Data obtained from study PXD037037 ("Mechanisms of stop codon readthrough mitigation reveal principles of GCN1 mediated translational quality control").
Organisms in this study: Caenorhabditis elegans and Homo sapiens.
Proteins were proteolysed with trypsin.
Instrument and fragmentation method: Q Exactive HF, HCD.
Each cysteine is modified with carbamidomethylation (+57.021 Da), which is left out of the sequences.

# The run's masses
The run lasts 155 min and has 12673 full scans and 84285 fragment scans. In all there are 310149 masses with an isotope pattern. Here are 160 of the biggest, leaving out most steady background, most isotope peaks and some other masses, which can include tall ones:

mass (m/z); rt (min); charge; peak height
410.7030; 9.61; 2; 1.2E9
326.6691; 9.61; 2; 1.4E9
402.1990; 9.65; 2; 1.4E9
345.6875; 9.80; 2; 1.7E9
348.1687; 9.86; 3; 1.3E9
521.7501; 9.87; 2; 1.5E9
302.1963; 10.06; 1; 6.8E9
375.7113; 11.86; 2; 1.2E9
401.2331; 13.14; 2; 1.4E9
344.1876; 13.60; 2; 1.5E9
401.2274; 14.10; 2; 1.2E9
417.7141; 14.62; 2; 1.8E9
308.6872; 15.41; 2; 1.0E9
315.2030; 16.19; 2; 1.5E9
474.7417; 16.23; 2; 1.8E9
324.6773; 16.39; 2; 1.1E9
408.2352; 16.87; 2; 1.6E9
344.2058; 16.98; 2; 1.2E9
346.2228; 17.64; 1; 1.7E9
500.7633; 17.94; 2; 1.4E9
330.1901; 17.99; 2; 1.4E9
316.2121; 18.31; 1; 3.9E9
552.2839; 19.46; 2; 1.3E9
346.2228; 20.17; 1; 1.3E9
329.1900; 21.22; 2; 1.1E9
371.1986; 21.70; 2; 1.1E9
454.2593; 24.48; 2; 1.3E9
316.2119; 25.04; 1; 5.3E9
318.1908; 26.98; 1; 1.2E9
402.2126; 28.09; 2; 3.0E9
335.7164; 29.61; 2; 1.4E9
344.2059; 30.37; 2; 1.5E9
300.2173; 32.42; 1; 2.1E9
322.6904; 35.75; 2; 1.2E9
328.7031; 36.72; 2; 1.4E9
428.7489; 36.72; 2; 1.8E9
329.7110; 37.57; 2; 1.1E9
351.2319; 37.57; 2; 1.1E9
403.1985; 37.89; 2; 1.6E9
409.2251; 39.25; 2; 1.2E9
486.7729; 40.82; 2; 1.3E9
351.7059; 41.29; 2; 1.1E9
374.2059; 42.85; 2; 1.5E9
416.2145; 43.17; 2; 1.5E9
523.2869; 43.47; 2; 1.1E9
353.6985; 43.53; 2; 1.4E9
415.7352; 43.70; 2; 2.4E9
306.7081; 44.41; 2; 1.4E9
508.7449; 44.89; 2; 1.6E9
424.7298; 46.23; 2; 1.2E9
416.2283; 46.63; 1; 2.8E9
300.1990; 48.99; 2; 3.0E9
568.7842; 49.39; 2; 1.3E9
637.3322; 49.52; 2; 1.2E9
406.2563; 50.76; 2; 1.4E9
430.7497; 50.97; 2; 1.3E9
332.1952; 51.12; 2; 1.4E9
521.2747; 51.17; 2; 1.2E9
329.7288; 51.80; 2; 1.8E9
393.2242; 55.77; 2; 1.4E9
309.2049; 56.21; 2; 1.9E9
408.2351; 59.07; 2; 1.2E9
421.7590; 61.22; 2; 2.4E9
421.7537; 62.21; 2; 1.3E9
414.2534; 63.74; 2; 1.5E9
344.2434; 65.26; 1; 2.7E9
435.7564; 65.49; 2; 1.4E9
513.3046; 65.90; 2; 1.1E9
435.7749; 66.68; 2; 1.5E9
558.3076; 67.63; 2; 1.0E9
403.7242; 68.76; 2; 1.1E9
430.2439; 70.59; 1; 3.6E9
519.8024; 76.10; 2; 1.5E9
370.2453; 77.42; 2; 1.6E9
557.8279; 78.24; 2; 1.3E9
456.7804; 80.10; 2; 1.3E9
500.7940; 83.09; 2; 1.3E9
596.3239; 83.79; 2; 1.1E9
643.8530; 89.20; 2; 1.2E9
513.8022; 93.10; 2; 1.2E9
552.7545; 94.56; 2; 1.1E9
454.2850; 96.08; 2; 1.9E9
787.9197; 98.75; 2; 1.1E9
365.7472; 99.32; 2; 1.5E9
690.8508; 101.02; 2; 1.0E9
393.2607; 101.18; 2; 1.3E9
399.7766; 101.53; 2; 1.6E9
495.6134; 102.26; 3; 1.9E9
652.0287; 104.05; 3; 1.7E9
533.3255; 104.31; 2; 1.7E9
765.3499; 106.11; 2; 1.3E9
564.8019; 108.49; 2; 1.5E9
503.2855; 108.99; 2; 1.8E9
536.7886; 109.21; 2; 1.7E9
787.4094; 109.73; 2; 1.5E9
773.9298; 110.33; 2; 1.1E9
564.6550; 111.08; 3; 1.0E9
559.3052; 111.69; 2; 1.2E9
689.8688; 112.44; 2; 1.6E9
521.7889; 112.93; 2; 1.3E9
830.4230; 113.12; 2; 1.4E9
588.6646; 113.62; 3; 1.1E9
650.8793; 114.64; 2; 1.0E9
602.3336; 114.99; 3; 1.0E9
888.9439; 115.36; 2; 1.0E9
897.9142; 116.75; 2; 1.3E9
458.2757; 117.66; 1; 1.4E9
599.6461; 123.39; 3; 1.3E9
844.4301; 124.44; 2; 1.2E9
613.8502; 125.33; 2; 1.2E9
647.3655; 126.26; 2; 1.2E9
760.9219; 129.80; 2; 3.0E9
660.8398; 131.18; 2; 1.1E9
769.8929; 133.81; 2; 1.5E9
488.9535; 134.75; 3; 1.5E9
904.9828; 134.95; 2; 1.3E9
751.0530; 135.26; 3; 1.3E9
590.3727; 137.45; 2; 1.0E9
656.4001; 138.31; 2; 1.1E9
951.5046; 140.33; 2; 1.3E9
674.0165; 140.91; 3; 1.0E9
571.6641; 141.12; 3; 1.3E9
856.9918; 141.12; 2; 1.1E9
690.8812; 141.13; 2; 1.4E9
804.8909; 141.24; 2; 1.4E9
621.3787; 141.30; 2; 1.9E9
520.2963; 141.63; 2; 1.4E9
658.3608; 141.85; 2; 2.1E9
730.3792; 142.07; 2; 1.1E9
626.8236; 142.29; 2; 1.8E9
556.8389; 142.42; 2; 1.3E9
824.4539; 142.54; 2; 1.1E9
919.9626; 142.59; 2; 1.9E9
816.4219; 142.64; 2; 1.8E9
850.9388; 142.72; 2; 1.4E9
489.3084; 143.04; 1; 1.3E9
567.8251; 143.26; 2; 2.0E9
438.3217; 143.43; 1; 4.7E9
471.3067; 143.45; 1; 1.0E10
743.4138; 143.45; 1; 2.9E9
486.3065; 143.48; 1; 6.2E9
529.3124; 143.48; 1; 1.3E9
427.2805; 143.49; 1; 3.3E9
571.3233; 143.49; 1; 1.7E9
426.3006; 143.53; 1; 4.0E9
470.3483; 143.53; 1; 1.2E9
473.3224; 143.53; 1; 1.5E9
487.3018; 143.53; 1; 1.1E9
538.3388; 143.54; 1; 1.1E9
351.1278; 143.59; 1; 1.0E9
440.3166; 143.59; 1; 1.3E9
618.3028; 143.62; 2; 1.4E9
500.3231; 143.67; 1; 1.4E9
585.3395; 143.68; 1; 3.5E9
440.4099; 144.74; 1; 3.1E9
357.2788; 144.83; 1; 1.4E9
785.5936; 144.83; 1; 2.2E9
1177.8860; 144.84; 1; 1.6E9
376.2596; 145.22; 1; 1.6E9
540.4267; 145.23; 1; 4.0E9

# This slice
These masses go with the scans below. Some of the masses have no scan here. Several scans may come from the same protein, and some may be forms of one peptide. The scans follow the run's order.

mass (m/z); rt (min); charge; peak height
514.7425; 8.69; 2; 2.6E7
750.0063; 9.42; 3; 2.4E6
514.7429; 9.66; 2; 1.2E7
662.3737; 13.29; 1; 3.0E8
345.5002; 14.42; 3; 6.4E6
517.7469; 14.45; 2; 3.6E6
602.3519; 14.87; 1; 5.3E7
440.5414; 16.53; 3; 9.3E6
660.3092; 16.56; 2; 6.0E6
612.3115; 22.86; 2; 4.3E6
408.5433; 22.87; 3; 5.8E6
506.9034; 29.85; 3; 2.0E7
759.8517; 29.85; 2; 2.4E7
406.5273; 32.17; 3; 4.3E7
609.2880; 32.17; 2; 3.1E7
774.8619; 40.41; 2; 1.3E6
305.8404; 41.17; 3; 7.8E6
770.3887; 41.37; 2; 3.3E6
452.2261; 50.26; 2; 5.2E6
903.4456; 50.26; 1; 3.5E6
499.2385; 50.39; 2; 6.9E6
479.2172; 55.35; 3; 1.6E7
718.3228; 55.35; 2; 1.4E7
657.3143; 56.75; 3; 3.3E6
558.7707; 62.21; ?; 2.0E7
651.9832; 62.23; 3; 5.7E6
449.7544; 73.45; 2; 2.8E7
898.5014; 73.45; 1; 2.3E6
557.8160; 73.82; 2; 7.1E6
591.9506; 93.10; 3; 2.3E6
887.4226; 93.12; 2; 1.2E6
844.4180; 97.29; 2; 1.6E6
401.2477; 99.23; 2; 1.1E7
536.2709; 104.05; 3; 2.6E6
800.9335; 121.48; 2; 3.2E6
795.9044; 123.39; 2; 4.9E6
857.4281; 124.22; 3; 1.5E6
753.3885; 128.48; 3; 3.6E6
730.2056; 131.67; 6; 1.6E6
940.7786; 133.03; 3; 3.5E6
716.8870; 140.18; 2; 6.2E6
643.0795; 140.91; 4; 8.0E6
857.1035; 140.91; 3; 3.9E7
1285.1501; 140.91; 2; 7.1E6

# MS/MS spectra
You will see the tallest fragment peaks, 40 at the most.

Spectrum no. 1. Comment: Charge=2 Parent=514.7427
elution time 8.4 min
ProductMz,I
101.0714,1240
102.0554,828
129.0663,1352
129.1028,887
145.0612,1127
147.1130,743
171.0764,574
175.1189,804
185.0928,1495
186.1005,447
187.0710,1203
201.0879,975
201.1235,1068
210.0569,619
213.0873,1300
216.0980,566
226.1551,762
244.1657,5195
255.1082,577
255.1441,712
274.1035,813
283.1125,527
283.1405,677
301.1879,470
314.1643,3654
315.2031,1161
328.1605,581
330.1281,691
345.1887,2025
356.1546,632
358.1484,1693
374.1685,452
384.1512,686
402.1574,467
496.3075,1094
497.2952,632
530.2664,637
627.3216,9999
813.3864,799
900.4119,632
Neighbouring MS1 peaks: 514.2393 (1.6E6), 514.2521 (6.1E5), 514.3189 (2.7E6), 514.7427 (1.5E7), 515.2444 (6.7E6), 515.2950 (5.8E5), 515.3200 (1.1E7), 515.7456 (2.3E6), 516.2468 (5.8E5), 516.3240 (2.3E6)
ID: GASGEPGQP[+15.9949]GR (confidence 75%) or something else (confidence 25%)
Matched peaks: {"101.07": "a2", "102.06": "immonium E", "129.07": "b2", "145.06": "internal-SG", "171.08": "internal-P[+15.9949]G", "175.12": "y1", "187.07": "internal-GE", "216.10": "b3", "255.11": "b4-H2O", "274.10": "internal-SGE", "283.14": "internal-PGQ", "314.16": "y6(2+)", "328.16": "y3-NH3", "345.19": "y3", "356.15": "internal-GQP[+15.9949]G", "384.15": "b5-H2O", "530.27": "y5", "627.32": "y6", "813.39": "y8", "900.41": "y9"}

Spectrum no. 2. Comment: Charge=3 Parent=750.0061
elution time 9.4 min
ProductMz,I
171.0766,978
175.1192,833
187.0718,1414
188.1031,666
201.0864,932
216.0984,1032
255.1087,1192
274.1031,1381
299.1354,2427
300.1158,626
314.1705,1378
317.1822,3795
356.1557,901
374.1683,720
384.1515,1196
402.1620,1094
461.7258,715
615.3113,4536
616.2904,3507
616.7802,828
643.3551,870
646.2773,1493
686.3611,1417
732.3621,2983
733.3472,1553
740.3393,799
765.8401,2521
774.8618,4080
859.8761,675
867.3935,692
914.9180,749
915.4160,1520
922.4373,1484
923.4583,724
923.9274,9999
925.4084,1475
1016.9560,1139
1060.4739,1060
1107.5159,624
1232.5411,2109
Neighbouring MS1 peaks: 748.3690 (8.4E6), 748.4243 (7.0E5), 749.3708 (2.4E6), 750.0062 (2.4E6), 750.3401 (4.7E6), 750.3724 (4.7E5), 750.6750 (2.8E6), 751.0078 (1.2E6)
ID: GASGEP[+15.9949]GQP[+15.9949]GRDGQP[+15.9949]GHP[+15.9949]GQP[+15.9949]GK (confidence 35%) or something else (confidence 65%)
Matched peaks: {"171.08": "internal-P[+15.9949]G", "187.07": "internal-GE", "188.10": "a3", "216.10": "b3", "255.11": "b4-H2O", "274.10": "internal-SGE", "299.14": "internal-P[+15.9949]GQ", "317.18": "y3", "356.16": "internal-GQP[+15.9949]G", "374.17": "a5", "384.15": "b5-H2O", "402.16": "b5", "461.73": "y9(2+)", "615.31": "y6", "774.86": "y15(2+)", "867.39": "y17(2+)", "914.92": "y18-H2O(2+)", "915.42": "y18-NH3(2+)", "922.44": "y9", "923.93": "y18(2+)", "1016.96": "y20(2+)", "1060.47": "y21(2+)", "1107.52": "y11"}

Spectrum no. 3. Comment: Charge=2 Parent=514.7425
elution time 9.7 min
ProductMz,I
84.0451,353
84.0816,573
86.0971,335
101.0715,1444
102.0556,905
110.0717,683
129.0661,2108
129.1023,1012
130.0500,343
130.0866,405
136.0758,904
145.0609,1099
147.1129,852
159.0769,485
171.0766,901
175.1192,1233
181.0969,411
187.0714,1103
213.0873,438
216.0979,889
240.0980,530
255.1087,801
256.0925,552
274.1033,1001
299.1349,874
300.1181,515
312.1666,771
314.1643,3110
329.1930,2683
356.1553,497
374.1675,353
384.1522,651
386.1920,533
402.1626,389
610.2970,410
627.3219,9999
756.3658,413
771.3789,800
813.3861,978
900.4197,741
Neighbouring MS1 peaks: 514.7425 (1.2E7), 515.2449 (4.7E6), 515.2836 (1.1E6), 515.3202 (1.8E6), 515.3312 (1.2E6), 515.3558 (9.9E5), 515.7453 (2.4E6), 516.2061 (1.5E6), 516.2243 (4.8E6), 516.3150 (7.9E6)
ID: GASGEP[+15.9949]GQPGR (confidence 70%) or something else (confidence 30%)
Matched peaks: {"84.05": "immonium E-H2O", "101.07": "a2", "102.06": "immonium E", "129.07": "b2", "145.06": "internal-SG", "159.08": "internal-AS", "171.08": "internal-P[+15.9949]G", "175.12": "y1", "187.07": "internal-GE", "216.10": "b3", "255.11": "b4-H2O", "256.09": "internal-SGE-H2O", "274.10": "internal-SGE", "299.13": "internal-P[+15.9949]GQ", "300.12": "internal-GEP[+15.9949]", "312.17": "y3-NH3", "314.16": "y6(2+)", "329.19": "y3", "374.17": "a5", "384.15": "b5-H2O", "402.16": "b5", "610.30": "y6-NH3", "627.32": "y6", "756.37": "y7", "813.39": "y8", "900.42": "y9"}

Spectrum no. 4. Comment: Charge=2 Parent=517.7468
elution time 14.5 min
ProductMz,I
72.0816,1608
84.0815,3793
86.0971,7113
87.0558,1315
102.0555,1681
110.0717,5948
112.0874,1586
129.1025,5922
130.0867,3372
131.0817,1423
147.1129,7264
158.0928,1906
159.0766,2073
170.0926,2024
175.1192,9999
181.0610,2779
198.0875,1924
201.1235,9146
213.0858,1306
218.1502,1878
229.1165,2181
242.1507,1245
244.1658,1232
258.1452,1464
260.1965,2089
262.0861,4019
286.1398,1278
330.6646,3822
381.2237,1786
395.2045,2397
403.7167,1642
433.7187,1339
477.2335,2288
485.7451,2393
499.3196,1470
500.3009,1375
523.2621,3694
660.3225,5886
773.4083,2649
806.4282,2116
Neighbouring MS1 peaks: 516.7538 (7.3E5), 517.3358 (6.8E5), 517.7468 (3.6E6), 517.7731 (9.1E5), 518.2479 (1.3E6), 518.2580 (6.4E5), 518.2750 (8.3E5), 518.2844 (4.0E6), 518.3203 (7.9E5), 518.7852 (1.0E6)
ID: NM[+15.9949]LHQYGR (confidence 99%)
Matched peaks: {"86.10": "immonium L/I", "87.06": "a1", "110.07": "immonium H", "112.09": "immonium R-NH3", "158.09": "y1-NH3", "175.12": "y1", "198.09": "b2-CH4SO", "262.09": "b2", "330.66": "y5(2+)", "395.20": "y3", "485.75": "precursor-CH4SO(2+)", "523.26": "y4", "660.32": "y5", "773.41": "y6"}

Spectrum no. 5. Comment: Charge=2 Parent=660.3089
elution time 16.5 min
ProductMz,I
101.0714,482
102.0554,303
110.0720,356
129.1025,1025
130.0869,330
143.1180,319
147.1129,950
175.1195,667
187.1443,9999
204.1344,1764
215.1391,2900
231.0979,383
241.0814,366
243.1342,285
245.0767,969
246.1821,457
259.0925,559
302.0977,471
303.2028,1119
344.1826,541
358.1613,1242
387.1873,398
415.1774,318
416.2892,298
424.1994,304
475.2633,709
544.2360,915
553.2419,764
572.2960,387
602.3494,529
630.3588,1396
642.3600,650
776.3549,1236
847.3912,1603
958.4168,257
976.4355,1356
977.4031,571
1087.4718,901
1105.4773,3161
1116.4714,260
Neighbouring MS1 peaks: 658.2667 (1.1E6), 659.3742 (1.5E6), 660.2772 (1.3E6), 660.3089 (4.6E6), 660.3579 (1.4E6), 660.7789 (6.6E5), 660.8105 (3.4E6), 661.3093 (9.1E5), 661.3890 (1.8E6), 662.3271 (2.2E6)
ID: TIEEADADRDGK (confidence 99%)
Matched peaks: {"102.06": "immonium E", "129.10": "y1-H2O", "130.09": "y1-NH3", "147.11": "y1", "187.14": "a2", "204.13": "y2", "215.14": "b2", "231.10": "internal-EE-CO", "241.08": "internal-EE-H2O", "243.13": "internal-IE", "259.09": "internal-EE", "302.10": "internal-DAD", "344.18": "b3", "424.20": "y8(2+)", "475.26": "y4", "544.24": "y10-H2O(2+)", "553.24": "y10(2+)", "776.35": "y7", "847.39": "y8", "958.42": "y9-H2O", "976.44": "y9", "1087.47": "y10-H2O", "1105.48": "y10", "1116.47": "b10"}

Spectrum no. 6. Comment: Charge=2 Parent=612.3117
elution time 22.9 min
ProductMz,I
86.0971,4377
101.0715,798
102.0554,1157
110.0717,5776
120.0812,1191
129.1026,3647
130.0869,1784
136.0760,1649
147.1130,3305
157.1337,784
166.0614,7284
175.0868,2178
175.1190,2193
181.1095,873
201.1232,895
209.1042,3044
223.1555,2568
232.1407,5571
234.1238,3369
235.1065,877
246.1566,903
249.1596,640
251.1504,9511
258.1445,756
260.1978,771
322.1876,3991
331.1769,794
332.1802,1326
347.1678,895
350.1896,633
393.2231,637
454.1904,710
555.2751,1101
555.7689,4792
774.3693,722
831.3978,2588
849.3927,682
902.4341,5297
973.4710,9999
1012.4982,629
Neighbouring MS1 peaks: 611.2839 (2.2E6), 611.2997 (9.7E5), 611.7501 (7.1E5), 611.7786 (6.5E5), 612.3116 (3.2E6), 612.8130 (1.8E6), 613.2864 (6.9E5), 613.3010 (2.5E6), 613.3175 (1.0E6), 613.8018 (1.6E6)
ID: IHAAGGQIEDGR (confidence 99%)
Matched peaks: {"86.10": "immonium L/I", "101.07": "immonium Q", "102.06": "immonium E", "110.07": "immonium H", "175.12": "y1", "181.11": "internal-HA-CO", "209.10": "internal-HA", "223.16": "a2", "232.14": "y2", "251.15": "b2", "322.19": "b3", "347.17": "y3", "393.22": "b4", "555.77": "y11(2+)", "774.37": "y7", "831.40": "y8", "902.43": "y9", "973.47": "y10"}

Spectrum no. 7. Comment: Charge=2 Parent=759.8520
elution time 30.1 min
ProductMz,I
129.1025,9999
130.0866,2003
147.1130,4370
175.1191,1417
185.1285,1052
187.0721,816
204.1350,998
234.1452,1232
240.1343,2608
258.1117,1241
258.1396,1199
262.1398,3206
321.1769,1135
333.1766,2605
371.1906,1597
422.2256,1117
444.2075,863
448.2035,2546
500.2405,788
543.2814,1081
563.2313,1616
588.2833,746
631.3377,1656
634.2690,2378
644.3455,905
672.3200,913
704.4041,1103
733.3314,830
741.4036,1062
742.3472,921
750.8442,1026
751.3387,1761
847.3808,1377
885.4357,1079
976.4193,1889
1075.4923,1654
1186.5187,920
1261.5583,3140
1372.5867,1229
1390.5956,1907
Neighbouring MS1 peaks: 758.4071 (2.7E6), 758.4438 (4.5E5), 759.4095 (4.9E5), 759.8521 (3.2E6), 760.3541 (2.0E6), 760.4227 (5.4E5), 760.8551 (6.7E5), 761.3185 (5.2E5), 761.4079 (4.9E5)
ID: KEGEVENVADDADK (confidence 99%)
Matched peaks: {"129.10": "y1-H2O", "130.09": "y1-NH3", "147.11": "y1", "187.07": "internal-EG", "240.13": "b2-H2O", "262.14": "y2", "333.18": "y3", "444.21": "b4", "448.20": "y4", "543.28": "b5", "563.23": "y5", "634.27": "y6", "672.32": "b6", "733.33": "y7", "750.84": "precursor-H2O(2+)", "751.34": "precursor-NH3(2+)", "847.38": "y8", "885.44": "b8", "976.42": "y9", "1075.49": "y10", "1186.52": "b11", "1261.56": "y12", "1372.59": "b13", "1390.60": "y13"}

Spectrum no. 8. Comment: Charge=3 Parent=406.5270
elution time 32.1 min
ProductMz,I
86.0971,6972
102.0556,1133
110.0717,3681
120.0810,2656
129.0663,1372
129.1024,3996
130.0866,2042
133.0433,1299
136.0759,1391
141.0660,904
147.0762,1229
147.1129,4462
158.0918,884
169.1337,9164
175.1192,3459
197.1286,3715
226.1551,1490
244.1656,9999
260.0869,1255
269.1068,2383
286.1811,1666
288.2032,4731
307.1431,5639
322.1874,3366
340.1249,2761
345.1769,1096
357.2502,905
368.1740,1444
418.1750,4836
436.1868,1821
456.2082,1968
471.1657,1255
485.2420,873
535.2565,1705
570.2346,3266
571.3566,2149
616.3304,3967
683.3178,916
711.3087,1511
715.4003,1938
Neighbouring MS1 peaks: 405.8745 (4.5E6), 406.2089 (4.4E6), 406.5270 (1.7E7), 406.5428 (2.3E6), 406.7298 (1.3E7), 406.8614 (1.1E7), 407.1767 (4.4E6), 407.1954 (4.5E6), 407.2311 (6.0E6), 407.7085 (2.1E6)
ID: VMHSDIVECK (confidence 99%)
Matched peaks: {"86.10": "immonium L/I", "102.06": "immonium E", "110.07": "immonium H", "129.10": "y1-H2O", "130.09": "y1-NH3", "133.04": "immonium C(cam)", "147.11": "y1", "307.14": "y2", "340.12": "internal-HSD", "368.17": "b3", "418.18": "y3-H2O", "436.19": "y3", "471.17": "internal-MHSD", "535.26": "y4", "570.23": "b5", "683.32": "b6"}

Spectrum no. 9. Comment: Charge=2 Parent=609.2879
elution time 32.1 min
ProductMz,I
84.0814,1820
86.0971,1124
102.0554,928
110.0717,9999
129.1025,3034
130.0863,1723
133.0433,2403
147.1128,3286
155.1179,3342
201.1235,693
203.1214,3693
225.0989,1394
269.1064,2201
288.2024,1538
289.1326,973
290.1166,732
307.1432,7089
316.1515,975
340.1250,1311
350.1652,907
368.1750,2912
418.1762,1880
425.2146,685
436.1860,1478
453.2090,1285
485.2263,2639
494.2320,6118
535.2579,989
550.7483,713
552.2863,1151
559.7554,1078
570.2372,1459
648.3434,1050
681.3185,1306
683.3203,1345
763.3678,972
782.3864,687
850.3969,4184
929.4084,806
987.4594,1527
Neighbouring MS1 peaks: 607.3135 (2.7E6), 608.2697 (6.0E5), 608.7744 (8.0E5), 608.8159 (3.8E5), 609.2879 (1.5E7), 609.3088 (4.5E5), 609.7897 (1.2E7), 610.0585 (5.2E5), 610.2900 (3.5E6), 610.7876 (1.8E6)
The same neutral mass as scan 8, in a different charge state and at about the same time. Shared peaks include that scan's b3, b5, b6, y1, y2, y3 and y4.
ID: VMHSDIVECK (confidence 99%)
Matched peaks: {"84.08": "immonium K-NH3", "86.10": "immonium L/I", "102.06": "immonium E", "110.07": "immonium H", "129.10": "y1-H2O", "130.09": "y1-NH3", "133.04": "immonium C(cam)", "147.11": "y1", "203.12": "a2", "225.10": "internal-HS", "269.11": "internal-MH", "289.13": "y2-H2O", "290.12": "y2-NH3", "307.14": "y2", "316.15": "internal-SDI", "340.13": "internal-HSD", "350.17": "b3-H2O", "368.18": "b3", "418.18": "y3-H2O", "436.19": "y3", "453.21": "internal-HSDI", "485.23": "y8-H2O(2+)", "494.23": "y8(2+)", "535.26": "y4", "550.75": "y9-H2O(2+)", "559.76": "y9(2+)", "570.24": "b5", "648.34": "y5", "683.32": "b6", "763.37": "y6", "782.39": "b7", "850.40": "y7", "987.46": "y8"}

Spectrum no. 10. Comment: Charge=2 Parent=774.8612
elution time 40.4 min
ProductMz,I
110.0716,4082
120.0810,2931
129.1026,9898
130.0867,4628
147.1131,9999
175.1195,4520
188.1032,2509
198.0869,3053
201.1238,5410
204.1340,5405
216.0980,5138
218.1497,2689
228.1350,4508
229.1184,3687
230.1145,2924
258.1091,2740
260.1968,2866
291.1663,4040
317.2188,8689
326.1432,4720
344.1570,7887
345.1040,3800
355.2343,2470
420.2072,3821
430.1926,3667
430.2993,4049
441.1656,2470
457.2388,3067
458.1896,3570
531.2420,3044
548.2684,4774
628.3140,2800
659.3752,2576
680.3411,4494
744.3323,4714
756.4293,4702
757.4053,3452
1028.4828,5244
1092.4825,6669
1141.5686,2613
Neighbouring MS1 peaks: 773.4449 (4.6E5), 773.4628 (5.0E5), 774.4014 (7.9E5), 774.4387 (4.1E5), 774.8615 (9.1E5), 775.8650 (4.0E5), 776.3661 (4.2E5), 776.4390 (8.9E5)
ID: NTQIFSNPM[+15.9949]HTDK (confidence 90%)
Matched peaks: {"110.07": "immonium H", "120.08": "immonium F", "129.10": "y1-H2O", "130.09": "y1-NH3", "147.11": "y1", "188.10": "a2", "198.09": "b2-H2O", "216.10": "b2", "326.14": "b3-H2O", "344.16": "b3", "457.24": "b4", "680.34": "y6-CH4SO", "744.33": "y6", "1028.48": "y9-CH4SO", "1092.48": "y9", "1141.57": "y10-CH4SO"}

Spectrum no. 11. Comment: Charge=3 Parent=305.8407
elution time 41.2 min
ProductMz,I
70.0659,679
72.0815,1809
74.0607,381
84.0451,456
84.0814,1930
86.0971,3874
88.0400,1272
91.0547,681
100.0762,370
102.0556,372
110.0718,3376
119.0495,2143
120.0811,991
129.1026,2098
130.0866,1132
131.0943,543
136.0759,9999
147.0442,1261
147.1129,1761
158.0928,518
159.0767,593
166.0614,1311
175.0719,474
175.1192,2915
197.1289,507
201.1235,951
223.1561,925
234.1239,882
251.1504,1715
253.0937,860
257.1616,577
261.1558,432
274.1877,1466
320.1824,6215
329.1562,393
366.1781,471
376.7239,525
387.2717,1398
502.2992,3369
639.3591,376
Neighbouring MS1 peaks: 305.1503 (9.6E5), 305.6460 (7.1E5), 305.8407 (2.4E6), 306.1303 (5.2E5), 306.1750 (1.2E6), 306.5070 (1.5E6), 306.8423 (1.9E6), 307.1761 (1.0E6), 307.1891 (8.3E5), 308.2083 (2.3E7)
ID: YLHDIVR (confidence 99%)
Matched peaks: {"72.08": "immonium V", "86.10": "immonium L/I", "88.04": "immonium D", "110.07": "immonium H", "136.08": "immonium Y", "158.09": "y1-NH3", "175.12": "y1", "223.16": "internal-LH-CO", "251.15": "internal-LH", "253.09": "internal-HD", "257.16": "y2-NH3", "274.19": "y2", "320.18": "y5(2+)", "366.18": "internal-LHD", "376.72": "y6(2+)", "387.27": "y3", "502.30": "y4", "639.36": "y5"}

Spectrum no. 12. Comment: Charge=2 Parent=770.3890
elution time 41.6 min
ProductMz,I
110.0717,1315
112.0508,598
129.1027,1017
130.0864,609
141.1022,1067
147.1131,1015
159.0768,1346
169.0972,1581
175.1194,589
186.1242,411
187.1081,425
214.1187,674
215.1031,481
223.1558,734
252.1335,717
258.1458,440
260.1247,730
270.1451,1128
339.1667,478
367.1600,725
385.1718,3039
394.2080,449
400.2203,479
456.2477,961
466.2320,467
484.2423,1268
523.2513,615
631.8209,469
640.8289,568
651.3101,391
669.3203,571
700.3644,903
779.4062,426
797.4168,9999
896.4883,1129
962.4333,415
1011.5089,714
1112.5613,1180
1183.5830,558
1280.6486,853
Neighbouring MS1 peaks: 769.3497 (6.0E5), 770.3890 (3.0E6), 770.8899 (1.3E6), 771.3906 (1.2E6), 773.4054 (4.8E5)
ID: no peptide assigned

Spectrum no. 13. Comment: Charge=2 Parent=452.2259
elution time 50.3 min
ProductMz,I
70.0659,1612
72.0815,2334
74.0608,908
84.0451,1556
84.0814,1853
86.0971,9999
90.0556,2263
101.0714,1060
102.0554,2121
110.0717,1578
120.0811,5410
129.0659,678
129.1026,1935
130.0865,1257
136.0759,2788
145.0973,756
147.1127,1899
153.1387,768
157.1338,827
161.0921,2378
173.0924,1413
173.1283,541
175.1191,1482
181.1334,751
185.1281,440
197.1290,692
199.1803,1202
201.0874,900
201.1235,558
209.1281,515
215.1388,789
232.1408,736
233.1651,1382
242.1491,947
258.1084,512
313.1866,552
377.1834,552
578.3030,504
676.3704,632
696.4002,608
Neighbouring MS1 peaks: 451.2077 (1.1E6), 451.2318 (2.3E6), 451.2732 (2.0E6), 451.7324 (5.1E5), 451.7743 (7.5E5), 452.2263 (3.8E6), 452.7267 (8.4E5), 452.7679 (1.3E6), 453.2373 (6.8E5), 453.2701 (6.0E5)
ID: TALQEAEAA (confidence 90%)
Matched peaks: {"74.06": "a1", "84.05": "immonium E-H2O", "86.10": "immonium L/I", "90.06": "y1", "101.07": "immonium Q", "102.06": "immonium E", "145.10": "a2", "161.09": "y2", "173.09": "b2", "313.19": "internal-ALQ"}

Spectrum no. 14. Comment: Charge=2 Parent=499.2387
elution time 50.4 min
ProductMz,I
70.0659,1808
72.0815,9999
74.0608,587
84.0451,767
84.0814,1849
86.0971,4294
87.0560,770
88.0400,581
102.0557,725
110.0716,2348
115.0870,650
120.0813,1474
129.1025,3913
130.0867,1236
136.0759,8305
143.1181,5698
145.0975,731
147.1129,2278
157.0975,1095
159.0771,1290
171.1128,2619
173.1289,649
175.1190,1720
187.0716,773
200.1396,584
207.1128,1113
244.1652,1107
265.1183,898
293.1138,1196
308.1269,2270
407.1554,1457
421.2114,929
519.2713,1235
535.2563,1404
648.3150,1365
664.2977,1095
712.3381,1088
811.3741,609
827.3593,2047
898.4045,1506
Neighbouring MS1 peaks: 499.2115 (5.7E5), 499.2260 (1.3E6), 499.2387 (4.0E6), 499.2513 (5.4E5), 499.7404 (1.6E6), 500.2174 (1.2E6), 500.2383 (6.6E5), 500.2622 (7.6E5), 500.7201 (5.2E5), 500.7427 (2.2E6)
ID: VAYEN[+0.9840]LCK (confidence 65%) or something else (confidence 35%)
Matched peaks: {"72.08": "immonium V", "84.05": "immonium E-H2O", "84.08": "immonium K-NH3", "86.10": "immonium L/I", "102.06": "immonium E", "129.10": "y1-H2O", "130.09": "y1-NH3", "136.08": "immonium Y", "143.12": "a2", "147.11": "y1", "171.11": "b2", "265.12": "internal-YE-CO", "293.11": "internal-YE", "535.26": "y4", "664.30": "y5", "827.36": "y6", "898.40": "y7"}

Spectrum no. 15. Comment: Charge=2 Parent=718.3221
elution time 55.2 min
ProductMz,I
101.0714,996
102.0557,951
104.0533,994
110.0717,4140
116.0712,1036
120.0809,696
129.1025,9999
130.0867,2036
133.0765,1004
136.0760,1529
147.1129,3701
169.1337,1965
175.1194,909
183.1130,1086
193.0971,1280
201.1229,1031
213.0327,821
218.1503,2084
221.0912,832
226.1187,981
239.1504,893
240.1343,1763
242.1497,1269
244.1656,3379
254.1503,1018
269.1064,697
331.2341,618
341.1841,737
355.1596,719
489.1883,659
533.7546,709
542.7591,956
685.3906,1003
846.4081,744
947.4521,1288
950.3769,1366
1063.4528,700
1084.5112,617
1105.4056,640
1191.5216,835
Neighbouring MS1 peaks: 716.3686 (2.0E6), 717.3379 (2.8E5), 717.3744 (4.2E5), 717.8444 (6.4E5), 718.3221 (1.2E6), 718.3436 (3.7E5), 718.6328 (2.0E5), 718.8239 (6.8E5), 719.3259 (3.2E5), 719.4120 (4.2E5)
ID: GYMHTCPQ[+0.9840]ELAK (confidence 90%)
Matched peaks: {"102.06": "immonium E", "104.05": "immonium M", "110.07": "immonium H", "129.10": "y1-H2O", "130.09": "y1-NH3", "136.08": "immonium Y", "147.11": "y1", "193.10": "a2", "201.12": "y2-NH3", "218.15": "y2", "221.09": "b2", "269.11": "internal-MH", "331.23": "y3", "489.19": "b4", "533.75": "y9-H2O(2+)", "542.76": "y9(2+)", "846.41": "y7", "947.45": "y8", "1084.51": "y9", "1105.41": "b9"}

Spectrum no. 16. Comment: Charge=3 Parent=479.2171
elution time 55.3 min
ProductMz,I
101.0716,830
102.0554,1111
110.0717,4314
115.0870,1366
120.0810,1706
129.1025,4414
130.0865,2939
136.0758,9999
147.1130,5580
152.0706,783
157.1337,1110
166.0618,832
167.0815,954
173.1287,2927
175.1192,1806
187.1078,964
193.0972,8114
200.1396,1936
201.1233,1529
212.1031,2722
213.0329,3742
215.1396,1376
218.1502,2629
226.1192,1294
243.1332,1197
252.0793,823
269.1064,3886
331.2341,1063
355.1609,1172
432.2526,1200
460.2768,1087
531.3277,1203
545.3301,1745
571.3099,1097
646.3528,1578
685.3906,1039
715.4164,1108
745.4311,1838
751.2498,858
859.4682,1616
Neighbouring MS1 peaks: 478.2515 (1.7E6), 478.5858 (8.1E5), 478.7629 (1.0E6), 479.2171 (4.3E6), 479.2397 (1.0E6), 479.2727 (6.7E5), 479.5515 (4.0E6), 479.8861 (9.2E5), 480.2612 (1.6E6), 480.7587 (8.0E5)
ID: unidentified

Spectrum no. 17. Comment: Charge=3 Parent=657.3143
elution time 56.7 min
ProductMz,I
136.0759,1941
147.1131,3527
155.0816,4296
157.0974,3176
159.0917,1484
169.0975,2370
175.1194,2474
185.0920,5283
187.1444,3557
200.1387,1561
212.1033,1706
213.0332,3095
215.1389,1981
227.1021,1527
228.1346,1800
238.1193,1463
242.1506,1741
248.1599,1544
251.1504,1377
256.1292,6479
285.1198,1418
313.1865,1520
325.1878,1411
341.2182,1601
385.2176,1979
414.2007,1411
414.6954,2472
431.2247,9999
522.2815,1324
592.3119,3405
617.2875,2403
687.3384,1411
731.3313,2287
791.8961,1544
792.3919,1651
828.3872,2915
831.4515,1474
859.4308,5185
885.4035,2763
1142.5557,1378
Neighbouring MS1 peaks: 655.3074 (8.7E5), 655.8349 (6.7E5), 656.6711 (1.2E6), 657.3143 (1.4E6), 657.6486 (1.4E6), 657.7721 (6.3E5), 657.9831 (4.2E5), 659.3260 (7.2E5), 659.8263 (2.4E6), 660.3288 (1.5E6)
ID: GPLGPP[+15.9949]GPP[+15.9949]GPEGPNGEP[+15.9949]GNK (confidence 60%) or something else (confidence 40%)
Matched peaks: {"147.11": "y1", "155.08": "b2", "212.10": "internal-PN", "227.10": "internal-PE", "285.12": "internal-P[+15.9949]GN", "325.19": "b4", "414.20": "y4-NH3", "414.70": "y8(2+)", "431.22": "y4", "592.31": "b7", "617.29": "y6", "731.33": "y7", "828.39": "y8", "859.43": "b10", "885.40": "y9", "1142.56": "b13"}

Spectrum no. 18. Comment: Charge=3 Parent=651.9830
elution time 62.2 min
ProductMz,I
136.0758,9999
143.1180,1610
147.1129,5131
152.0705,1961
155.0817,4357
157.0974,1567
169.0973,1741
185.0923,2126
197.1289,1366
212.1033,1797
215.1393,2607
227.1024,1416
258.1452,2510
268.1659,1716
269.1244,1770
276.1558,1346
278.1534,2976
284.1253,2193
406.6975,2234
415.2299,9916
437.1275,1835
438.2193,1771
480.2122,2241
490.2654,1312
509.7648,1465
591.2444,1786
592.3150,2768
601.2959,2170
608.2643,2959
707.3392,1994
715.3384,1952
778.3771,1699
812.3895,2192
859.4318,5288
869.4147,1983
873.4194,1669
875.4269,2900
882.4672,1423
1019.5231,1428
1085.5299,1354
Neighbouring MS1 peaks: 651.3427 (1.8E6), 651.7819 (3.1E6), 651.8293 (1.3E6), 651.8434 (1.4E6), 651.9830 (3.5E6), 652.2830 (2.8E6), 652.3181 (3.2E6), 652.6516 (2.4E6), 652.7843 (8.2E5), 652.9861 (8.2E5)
ID: GPLGPP[+15.9949]GPP[+15.9949]GPEGPNGEPGNK (confidence 60%) or something else (confidence 40%)
Matched peaks: {"147.11": "y1", "155.08": "b2", "212.10": "internal-PN", "227.10": "internal-PE", "268.17": "b3", "269.12": "internal-GPN", "284.13": "internal-GPE", "406.70": "y8(2+)", "415.23": "y4", "592.32": "b7", "601.30": "y6", "715.34": "y7", "812.39": "y8", "859.43": "b10", "869.41": "y9", "1085.53": "b12"}

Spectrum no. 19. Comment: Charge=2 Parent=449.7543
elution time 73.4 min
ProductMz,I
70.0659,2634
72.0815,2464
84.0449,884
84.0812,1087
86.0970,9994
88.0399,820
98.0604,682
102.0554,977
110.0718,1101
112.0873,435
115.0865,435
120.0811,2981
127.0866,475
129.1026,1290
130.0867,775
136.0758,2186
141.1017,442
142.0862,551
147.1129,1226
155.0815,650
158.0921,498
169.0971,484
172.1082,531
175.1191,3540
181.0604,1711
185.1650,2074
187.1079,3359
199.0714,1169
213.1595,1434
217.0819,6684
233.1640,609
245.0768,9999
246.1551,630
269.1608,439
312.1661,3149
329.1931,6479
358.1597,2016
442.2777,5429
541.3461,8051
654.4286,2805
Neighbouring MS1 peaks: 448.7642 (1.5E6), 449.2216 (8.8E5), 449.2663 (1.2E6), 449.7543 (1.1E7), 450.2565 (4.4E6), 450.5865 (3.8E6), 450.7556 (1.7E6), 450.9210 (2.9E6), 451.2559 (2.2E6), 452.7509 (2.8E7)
ID: DEIVIPGR (confidence 99%)
Matched peaks: {"70.07": "immonium P", "72.08": "immonium V", "84.04": "immonium E-H2O", "86.10": "immonium L/I", "88.04": "a1", "102.06": "immonium E", "112.09": "immonium R-NH3", "127.09": "internal-PG-CO", "155.08": "internal-PG", "158.09": "y1-NH3", "175.12": "y1", "185.17": "internal-IV-CO", "213.16": "internal-IV", "217.08": "a2", "245.08": "b2", "312.17": "y3-NH3", "329.19": "y3", "358.16": "b3", "442.28": "y4", "541.35": "y5", "654.43": "y6"}

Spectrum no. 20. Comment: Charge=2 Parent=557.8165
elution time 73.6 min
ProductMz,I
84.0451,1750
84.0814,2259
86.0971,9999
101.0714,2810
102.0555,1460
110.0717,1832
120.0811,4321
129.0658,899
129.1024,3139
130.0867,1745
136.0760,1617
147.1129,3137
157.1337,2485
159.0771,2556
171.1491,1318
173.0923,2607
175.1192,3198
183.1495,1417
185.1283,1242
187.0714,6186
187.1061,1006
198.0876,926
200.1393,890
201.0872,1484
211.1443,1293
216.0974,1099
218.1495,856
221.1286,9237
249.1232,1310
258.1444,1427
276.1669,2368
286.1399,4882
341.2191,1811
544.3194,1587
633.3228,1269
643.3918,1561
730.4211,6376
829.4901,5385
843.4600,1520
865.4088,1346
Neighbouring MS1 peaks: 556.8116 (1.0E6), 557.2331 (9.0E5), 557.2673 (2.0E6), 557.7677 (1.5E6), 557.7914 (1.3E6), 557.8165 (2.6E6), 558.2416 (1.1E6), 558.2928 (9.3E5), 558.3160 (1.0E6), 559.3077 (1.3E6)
ID: DAVVSVQIQR (confidence 99%)
Matched peaks: {"84.05": "immonium Q-NH3", "86.10": "immonium L/I", "101.07": "immonium Q", "159.08": "a2", "175.12": "y1", "187.07": "b2", "187.11": "internal-VS", "258.14": "a3", "286.14": "b3", "341.22": "internal-VQI", "544.32": "y4", "643.39": "y5", "730.42": "y6", "829.49": "y7"}

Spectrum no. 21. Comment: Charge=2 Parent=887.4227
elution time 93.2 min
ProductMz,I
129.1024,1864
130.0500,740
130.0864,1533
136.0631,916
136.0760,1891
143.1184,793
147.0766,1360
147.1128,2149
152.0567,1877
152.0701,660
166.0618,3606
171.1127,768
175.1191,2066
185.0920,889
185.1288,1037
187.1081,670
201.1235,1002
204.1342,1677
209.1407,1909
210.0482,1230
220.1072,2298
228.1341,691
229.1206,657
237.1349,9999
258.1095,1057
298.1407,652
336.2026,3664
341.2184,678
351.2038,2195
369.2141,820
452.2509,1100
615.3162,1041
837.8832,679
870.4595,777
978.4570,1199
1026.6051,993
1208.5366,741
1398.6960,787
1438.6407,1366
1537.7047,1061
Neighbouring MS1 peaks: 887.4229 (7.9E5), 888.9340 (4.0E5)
ID: VHVTETESFEYTFGK (confidence 99%)
Matched peaks: {"129.10": "y1-H2O", "130.09": "y1-NH3", "136.08": "immonium Y", "147.11": "y1", "187.11": "y2-NH3", "201.12": "internal-VT", "204.13": "y2", "209.14": "a2", "237.13": "b2", "336.20": "b3", "351.20": "y3", "452.25": "y4", "615.32": "y5", "837.88": "y14(2+)", "978.46": "y8", "1208.54": "y10", "1438.64": "y12", "1537.70": "y13"}

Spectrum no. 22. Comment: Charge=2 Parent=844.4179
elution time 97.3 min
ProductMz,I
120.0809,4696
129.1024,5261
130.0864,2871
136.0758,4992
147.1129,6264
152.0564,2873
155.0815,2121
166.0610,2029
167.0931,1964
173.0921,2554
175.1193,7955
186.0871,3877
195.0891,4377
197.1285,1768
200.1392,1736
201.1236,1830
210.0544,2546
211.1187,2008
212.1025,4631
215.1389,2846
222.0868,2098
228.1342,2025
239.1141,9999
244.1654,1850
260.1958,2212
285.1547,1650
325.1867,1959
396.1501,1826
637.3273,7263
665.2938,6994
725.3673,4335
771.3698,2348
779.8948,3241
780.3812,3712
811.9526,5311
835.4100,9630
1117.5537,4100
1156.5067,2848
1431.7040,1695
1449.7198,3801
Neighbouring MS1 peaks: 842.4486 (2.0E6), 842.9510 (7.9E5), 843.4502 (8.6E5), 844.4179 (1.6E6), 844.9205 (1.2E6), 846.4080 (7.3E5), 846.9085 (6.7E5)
ID: ELGDRPENMNPLFR (confidence 90%)
Matched peaks: {"120.08": "immonium F", "175.12": "y1", "215.14": "a2", "325.19": "internal-NPL", "637.33": "y10(2+)", "779.89": "y13(2+)", "835.41": "precursor-H2O(2+)", "1117.55": "y9", "1156.51": "b10"}

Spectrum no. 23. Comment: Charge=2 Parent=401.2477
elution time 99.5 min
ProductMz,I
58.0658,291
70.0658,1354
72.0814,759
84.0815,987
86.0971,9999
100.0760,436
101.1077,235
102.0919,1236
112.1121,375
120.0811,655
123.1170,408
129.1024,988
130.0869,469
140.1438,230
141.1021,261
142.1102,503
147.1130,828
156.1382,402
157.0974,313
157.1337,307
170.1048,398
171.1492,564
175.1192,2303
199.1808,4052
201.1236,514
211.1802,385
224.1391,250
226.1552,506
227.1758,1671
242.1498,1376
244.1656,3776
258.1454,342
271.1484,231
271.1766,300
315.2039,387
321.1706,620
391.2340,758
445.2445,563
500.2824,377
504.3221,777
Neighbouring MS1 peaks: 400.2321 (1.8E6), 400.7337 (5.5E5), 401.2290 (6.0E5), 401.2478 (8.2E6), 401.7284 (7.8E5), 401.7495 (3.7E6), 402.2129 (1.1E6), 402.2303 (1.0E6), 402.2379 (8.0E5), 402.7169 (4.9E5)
ID: TVPFLPK (confidence 40%) or TLPVFPK (confidence 40%) or something else (confidence 20%)
More than one peptide fits the precursor and some of the fragments.
Matched peaks (first sequence): {"70.07": "immonium P", "72.08": "immonium V", "84.08": "immonium K-NH3", "86.10": "immonium L/I", "101.11": "immonium K", "120.08": "immonium F", "129.10": "y1-H2O", "130.09": "y1-NH3", "147.11": "y1", "201.12": "b2", "226.16": "y2-H2O", "244.17": "y2", "445.24": "b4", "504.32": "y4"}

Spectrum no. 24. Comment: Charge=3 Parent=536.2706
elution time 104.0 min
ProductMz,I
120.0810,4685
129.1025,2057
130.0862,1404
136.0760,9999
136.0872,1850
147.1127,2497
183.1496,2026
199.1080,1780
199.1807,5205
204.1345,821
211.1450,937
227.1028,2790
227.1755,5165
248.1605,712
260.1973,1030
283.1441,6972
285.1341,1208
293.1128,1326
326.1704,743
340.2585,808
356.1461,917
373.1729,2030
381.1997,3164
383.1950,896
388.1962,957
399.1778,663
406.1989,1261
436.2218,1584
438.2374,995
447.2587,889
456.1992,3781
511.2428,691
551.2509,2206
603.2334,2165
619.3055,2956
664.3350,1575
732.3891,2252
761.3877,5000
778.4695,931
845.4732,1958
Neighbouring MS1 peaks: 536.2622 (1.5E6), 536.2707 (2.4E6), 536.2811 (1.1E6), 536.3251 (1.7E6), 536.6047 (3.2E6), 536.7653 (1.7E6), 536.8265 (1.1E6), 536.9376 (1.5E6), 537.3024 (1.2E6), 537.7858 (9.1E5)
ID: HFNGM[+15.9949]PEYELLIK (confidence 99%)
Matched peaks: {"120.08": "immonium F", "129.10": "y1-H2O", "130.09": "y1-NH3", "136.08": "immonium Y", "147.11": "y1", "260.20": "y2", "285.13": "b2", "293.11": "b5-H2O(2+)", "340.26": "internal-LLI", "399.18": "b3", "406.20": "internal-YEL", "456.20": "b4", "603.23": "b5", "778.47": "y6"}
Probably mixed in: YFPLDGMTK [z=2] - y2 248.16, y4 436.22, y5 551.25, y6 664.34, y7 761.39

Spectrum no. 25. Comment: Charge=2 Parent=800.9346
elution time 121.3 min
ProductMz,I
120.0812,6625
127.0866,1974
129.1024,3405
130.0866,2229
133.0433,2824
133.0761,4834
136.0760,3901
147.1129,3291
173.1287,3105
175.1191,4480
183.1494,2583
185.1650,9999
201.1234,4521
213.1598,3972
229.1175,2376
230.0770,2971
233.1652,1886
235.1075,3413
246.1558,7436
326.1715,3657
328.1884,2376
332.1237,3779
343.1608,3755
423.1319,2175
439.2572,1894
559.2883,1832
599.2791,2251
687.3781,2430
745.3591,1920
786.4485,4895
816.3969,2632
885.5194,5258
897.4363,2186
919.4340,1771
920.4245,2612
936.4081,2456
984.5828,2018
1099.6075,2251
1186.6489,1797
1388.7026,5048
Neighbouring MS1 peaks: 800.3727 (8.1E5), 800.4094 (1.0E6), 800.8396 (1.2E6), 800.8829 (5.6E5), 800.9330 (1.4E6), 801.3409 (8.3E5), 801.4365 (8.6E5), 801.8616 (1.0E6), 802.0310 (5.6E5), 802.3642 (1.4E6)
ID: VIDSSDVVVQVVDAR (confidence 99%)
Matched peaks: {"175.12": "y1", "185.17": "a2", "201.12": "internal-ID-CO", "213.16": "b2", "229.12": "internal-ID", "246.16": "y2", "328.19": "b3", "687.38": "y6", "786.45": "y7", "885.52": "y8", "984.58": "y9", "1099.61": "y10", "1186.65": "y11", "1388.70": "y13"}

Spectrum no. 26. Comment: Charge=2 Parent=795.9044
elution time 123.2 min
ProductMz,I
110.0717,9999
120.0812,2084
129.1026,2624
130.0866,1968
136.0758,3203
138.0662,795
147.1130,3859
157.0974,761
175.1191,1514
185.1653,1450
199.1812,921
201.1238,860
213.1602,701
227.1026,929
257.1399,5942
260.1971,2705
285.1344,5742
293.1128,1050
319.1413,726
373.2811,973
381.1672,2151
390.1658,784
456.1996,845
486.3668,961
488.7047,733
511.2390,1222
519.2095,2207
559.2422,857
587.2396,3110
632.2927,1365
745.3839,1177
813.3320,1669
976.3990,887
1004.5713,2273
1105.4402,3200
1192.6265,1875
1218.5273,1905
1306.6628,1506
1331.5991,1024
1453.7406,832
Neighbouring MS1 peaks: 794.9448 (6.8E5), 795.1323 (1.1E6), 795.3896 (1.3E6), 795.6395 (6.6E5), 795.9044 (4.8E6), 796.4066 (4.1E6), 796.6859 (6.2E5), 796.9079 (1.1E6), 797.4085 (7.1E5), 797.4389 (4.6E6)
Compared with scan 24, this peptide measures about 16.00 Da lighter. Shared peaks include that scan's b2, b4, y1 and y2. Moved by the same mass: that scan's b5 to 587.24.
ID: HFNGMPEYELLIK (confidence 99%)
Matched peaks: {"110.07": "immonium H", "120.08": "immonium F", "129.10": "y1-H2O", "130.09": "y1-NH3", "136.08": "immonium Y", "147.11": "y1", "227.10": "internal-PE", "257.14": "a2", "260.20": "y2", "285.13": "b2", "293.11": "internal-EY", "319.14": "internal-FNG", "373.28": "y3", "381.17": "b3-H2O", "390.17": "internal-PEY", "456.20": "b4", "486.37": "y4", "488.70": "b8(2+)", "519.21": "internal-PEYE", "559.24": "a5", "587.24": "b5", "632.29": "internal-PEYEL", "813.33": "b7", "976.40": "b8", "1004.57": "y8", "1105.44": "b9", "1192.63": "y10", "1218.53": "b10", "1306.66": "y11", "1331.60": "b11", "1453.74": "y12"}

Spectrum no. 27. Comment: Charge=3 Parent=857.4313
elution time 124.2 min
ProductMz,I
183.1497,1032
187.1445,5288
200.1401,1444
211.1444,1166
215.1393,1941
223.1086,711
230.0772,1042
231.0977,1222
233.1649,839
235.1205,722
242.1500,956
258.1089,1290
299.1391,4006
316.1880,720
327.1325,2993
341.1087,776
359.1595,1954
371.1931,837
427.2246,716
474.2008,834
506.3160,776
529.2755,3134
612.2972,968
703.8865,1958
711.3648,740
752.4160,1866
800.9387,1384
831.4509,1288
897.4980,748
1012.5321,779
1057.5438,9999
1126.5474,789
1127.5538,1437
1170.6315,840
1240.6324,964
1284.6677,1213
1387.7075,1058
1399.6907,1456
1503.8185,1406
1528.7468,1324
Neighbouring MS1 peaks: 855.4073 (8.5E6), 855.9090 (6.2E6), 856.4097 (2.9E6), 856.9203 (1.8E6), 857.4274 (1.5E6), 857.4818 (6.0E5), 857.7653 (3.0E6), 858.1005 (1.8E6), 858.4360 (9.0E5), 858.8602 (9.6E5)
ID: TITEQIQEVEN[+0.9840]NIPETSHFLAR (confidence 80%) or TITEQIQEVENN[+0.9840]IPETSHFLAR (confidence 10%)
The peaks do not settle the modification site.
Matched peaks (first sequence): {"183.15": "internal-IP-CO", "187.14": "a2", "211.14": "internal-IP", "215.14": "b2", "230.08": "internal-N[+0.9840]N", "231.10": "internal-TE", "242.15": "internal-QI", "258.11": "internal-EQ", "316.19": "b3", "359.16": "internal-TEQ", "371.19": "internal-EQI", "427.22": "b4-H2O", "506.32": "y4", "529.28": "y9(2+)", "831.45": "y7", "1057.54": "y9", "1170.63": "y10", "1284.67": "y11", "1399.69": "y12", "1528.75": "y13"}

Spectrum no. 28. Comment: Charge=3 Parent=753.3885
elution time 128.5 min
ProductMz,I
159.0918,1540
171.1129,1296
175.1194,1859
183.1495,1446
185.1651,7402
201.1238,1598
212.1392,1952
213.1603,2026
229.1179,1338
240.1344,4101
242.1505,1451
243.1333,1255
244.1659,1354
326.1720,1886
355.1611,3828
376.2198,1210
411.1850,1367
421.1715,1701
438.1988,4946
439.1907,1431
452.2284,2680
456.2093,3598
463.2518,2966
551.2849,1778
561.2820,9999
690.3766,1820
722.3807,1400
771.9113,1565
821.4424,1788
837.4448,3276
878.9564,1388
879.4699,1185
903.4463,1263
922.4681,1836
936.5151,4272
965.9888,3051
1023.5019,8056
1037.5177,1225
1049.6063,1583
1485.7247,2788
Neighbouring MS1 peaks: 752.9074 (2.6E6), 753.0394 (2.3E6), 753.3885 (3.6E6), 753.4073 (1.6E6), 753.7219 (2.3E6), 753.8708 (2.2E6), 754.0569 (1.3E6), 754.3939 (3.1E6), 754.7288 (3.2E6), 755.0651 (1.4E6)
Compared with scan 25, the neutral mass is about 657.29 Da heavier. Shared peaks include that scan's b2 and y1. Moved by the same mass: that scan's y2 to 903.45 (y8 here).
ID: VIDSSDVVVQVVDARDPMGTR (confidence 99%)
Matched peaks: {"175.12": "y1", "185.17": "a2", "201.12": "internal-ID-CO", "213.16": "b2", "229.12": "internal-ID", "452.23": "y8(2+)", "561.28": "y5", "722.38": "y13(2+)", "771.91": "y14(2+)", "821.44": "y15(2+)", "878.96": "y16(2+)", "903.45": "y8", "922.47": "y17(2+)", "965.99": "y18(2+)", "1023.50": "y19(2+)"}

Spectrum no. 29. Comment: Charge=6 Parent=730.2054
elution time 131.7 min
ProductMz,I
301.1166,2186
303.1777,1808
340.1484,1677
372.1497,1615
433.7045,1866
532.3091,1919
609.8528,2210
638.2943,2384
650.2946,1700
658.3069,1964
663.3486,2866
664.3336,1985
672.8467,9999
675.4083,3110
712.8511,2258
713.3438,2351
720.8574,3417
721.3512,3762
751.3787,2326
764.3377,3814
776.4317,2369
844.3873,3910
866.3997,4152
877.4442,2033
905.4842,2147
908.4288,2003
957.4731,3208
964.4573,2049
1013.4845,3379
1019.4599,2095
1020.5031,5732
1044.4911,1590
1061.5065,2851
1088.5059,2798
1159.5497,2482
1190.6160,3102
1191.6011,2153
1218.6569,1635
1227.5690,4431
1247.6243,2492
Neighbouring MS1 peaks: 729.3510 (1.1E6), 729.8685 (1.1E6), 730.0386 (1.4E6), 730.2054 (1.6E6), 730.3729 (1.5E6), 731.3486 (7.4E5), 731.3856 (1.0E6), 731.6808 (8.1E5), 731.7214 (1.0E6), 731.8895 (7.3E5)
ID: IQAVDDRHIHLQLVN[+0.9840]IHM[+15.9949]AASHLPESEQIPSLNSMEQR at M+2 (confidence 25%) or IQ[+0.9840]AVDDRHIHLQLVNIHM[+15.9949]AASHLPESEQIPSLNSMEQR at M+2 (confidence 10%) or IQAVDDRHIHLQLVNIHM[+15.9949]AASHLPESEQIPSLNSMEQR at M+3 (confidence 10%) or IQAVDDRHIHLQ[+0.9840]LVNIHM[+15.9949]AASHLPESEQIPSLNSMEQR at M+2 (confidence 5%) or something else (confidence 50%)
A deamidated peptide is hard to tell from a heavier isotope of the unmodified one.
Matched peaks (first sequence): {"303.18": "y2", "650.29": "y5", "764.34": "y6", "964.46": "y8", "1061.51": "y9", "1190.62": "b21(2+)"}

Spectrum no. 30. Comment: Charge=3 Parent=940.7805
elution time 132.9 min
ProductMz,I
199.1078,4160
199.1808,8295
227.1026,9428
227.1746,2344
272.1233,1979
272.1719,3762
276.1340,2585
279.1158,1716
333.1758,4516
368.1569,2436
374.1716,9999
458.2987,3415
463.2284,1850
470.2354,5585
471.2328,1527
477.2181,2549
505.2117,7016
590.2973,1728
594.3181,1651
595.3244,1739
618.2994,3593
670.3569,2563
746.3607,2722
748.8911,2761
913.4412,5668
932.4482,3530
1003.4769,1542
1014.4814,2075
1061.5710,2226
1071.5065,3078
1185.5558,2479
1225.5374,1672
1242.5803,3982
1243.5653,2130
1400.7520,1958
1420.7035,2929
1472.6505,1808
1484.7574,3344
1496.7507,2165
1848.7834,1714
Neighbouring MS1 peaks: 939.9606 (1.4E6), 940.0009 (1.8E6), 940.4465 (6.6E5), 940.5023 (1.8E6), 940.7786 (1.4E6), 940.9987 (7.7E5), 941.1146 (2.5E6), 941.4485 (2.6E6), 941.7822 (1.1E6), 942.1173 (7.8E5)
ID: IIPEFMIQGGDFTEGNGTGGESIHGEK (confidence 90%)
Matched peaks: {"199.18": "a2", "227.17": "b2", "333.18": "y3", "374.17": "internal-PEF", "470.24": "y4", "505.21": "internal-PEFM", "618.30": "internal-PEFMI", "670.36": "y6", "913.44": "y9", "1014.48": "y10", "1071.51": "y11", "1185.56": "y12", "1225.54": "y13-NH3", "1242.58": "y13", "1472.65": "y15", "1848.78": "y19"}

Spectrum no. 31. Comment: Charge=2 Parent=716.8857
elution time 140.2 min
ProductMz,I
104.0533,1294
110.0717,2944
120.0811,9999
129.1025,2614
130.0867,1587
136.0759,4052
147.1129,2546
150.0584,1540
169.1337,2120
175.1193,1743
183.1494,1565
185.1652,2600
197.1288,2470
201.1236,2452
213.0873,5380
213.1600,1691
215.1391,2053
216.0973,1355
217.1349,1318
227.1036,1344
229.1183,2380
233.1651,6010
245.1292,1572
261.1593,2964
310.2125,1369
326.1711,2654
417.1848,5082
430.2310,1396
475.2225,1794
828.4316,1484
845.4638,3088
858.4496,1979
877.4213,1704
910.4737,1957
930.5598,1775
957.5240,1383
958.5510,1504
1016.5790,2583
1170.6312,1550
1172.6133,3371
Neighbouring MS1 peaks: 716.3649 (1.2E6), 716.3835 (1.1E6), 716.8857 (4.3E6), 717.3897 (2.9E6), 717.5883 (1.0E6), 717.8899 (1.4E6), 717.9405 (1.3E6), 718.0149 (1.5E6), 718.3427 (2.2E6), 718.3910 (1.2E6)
ID: LFSQVNRIPDLM (confidence 99%)
Matched peaks: {"104.05": "immonium M", "120.08": "immonium F", "150.06": "y1", "233.17": "a2", "261.16": "b2", "326.17": "internal-IPD", "475.22": "y4", "828.43": "b7-NH3", "845.46": "b7", "858.45": "y7", "957.52": "y8", "958.55": "b8", "1170.63": "b10", "1172.61": "y10"}

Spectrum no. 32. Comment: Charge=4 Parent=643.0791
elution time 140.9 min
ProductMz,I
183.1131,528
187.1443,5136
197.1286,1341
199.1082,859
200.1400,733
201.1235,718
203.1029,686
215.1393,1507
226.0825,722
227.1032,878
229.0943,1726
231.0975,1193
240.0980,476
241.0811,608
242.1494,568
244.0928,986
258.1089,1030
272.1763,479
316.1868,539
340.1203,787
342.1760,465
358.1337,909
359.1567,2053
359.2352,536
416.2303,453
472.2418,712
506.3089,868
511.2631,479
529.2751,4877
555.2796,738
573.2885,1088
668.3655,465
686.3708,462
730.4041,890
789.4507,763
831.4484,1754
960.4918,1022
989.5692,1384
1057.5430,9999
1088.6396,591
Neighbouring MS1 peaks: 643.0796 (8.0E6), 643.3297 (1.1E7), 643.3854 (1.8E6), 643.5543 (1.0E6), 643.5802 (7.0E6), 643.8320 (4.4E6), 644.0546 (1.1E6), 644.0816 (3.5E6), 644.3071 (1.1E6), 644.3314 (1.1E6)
ID: TITEQIQEVENNIPETSHFLAR (confidence 90%)
Matched peaks: {"187.14": "a2", "197.13": "b2-H2O", "199.11": "internal-PE-CO", "203.10": "internal-TE-CO", "215.14": "b2", "226.08": "internal-EN-H2O", "227.10": "internal-PE", "229.09": "internal-NN", "231.10": "internal-TE", "240.10": "internal-EQ-H2O", "242.15": "internal-QI", "244.09": "internal-EN", "258.11": "internal-EQ", "316.19": "b3", "342.18": "internal-NNI", "358.13": "internal-ENN", "359.16": "internal-TEQ", "416.23": "y7(2+)", "472.24": "internal-ITEQ", "506.31": "y4", "529.28": "y9(2+)", "555.28": "b5-H2O", "573.29": "b5", "668.37": "b6-H2O", "686.37": "b6", "730.40": "y6", "831.45": "y7", "960.49": "y8", "1057.54": "y9"}

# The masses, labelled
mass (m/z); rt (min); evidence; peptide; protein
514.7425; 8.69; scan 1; GASGEPGQP[+15.9949]GR (uncertain); col-124, if the peptide is right
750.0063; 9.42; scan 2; GASGEP[+15.9949]GQP[+15.9949]GRDGQP[+15.9949]GHP[+15.9949]GQP[+15.9949]GK (only a guess); col-124, if the peptide is right
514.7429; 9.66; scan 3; GASGEP[+15.9949]GQPGR (uncertain); col-124, if the peptide is right
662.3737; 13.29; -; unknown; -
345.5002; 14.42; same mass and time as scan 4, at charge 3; NM[+15.9949]LHQYGR; cox-6c
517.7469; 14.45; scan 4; NM[+15.9949]LHQYGR; cox-6c
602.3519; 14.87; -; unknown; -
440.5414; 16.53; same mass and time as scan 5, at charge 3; TIEEADADRDGK; chpf-1
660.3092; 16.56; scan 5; TIEEADADRDGK; chpf-1
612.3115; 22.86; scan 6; IHAAGGQIEDGR; ppm-1.G
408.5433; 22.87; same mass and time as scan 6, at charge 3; IHAAGGQIEDGR; ppm-1.G
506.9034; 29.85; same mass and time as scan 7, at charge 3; KEGEVENVADDADK; hsp-90
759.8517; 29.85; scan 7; KEGEVENVADDADK; hsp-90
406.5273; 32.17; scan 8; VMHSDIVECK; col-124
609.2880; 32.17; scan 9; VMHSDIVECK; col-124
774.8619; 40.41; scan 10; NTQIFSNPM[+15.9949]HTDK; irg-8
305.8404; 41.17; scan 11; YLHDIVR; rpn-8
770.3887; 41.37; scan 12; unknown; -
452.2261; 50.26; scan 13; TALQEAEAA; vha-5
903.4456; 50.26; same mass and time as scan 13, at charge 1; TALQEAEAA; vha-5
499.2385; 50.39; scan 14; VAYEN[+0.9840]LCK (uncertain); hsp-90, if the peptide is right
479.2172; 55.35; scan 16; unknown; -
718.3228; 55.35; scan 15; GYMHTCPQ[+0.9840]ELAK; cox-6c
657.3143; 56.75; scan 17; GPLGPP[+15.9949]GPP[+15.9949]GPEGPNGEP[+15.9949]GNK (uncertain); col-124, if the peptide is right
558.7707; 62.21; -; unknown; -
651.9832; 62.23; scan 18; GPLGPP[+15.9949]GPP[+15.9949]GPEGPNGEPGNK (uncertain); col-124, if the peptide is right
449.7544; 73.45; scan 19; DEIVIPGR; vha-5
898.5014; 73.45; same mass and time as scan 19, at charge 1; DEIVIPGR; vha-5
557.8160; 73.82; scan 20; DAVVSVQIQR; R144.12
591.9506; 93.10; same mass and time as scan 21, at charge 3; VHVTETESFEYTFGK; ngp-1
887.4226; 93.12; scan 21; VHVTETESFEYTFGK; ngp-1
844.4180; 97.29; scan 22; ELGDRPENMNPLFR; ngp-1
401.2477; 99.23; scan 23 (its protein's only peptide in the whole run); TVPFLPK (only a guess); DTNBP1, if the peptide is right (rests on one peptide)
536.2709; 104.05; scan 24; HFNGM[+15.9949]PEYELLIK; vit-1
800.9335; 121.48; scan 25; VIDSSDVVVQVVDAR; ngp-1
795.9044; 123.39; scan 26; HFNGMPEYELLIK; vit-1
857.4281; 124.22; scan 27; TITEQIQEVEN[+0.9840]NIPETSHFLAR (site uncertain); vit-1
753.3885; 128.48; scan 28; VIDSSDVVVQVVDARDPMGTR; ngp-1
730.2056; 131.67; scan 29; IQAVDDRHIHLQLVN[+0.9840]IHM[+15.9949]AASHLPESEQIPSLNSMEQR at M+2 (only a guess); vit-1, if the peptide is right
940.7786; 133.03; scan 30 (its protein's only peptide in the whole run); IIPEFMIQGGDFTEGNGTGGESIHGEK; cyn-2 (rests on one peptide)
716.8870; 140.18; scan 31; LFSQVNRIPDLM; col-124
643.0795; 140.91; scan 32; TITEQIQEVENNIPETSHFLAR; vit-1
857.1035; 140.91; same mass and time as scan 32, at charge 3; TITEQIQEVENNIPETSHFLAR; vit-1
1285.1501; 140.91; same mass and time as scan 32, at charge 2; TITEQIQEVENNIPETSHFLAR; vit-1

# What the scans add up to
- Scans 4 and 15: 2 peptides of Mitochondrial cytochrome c oxidase subunit VIc/VIIs domain-containing protein (cox-6c, O76367). These scans cover residues 9-16 and 67-78 of its 90 residues.
- Scans 8, 9 and 31: 2 peptides of Nematode cuticle collagen N-terminal domain-containing protein (col-124, Q9NAR3). These scans cover residues 45-54 and 60-71 of its 291 residues. Scans 1, 2, 3, 17 and 18 may belong here too.
- Scans 13 and 19: 2 peptides of V-type proton ATPase 116 kDa subunit a 2 (vha-5, G5EEK9). These scans cover residues 75-82 and 865-873 of its 873 residues.
- Scans 21, 22, 25 and 28: 4 peptides of Nucleolar GTP-binding protein 2 (ngp-1, Q9XXN4). These scans cover residues 148-162, 201-214 and 228-248 of its 651 residues.
- Scans 24, 26, 27 and 32: 2 peptides of Vitellogenin-1 (vit-1, P55155). These scans cover residues 338-359 and 1193-1205 of its 1616 residues. Scan 29 may belong here too.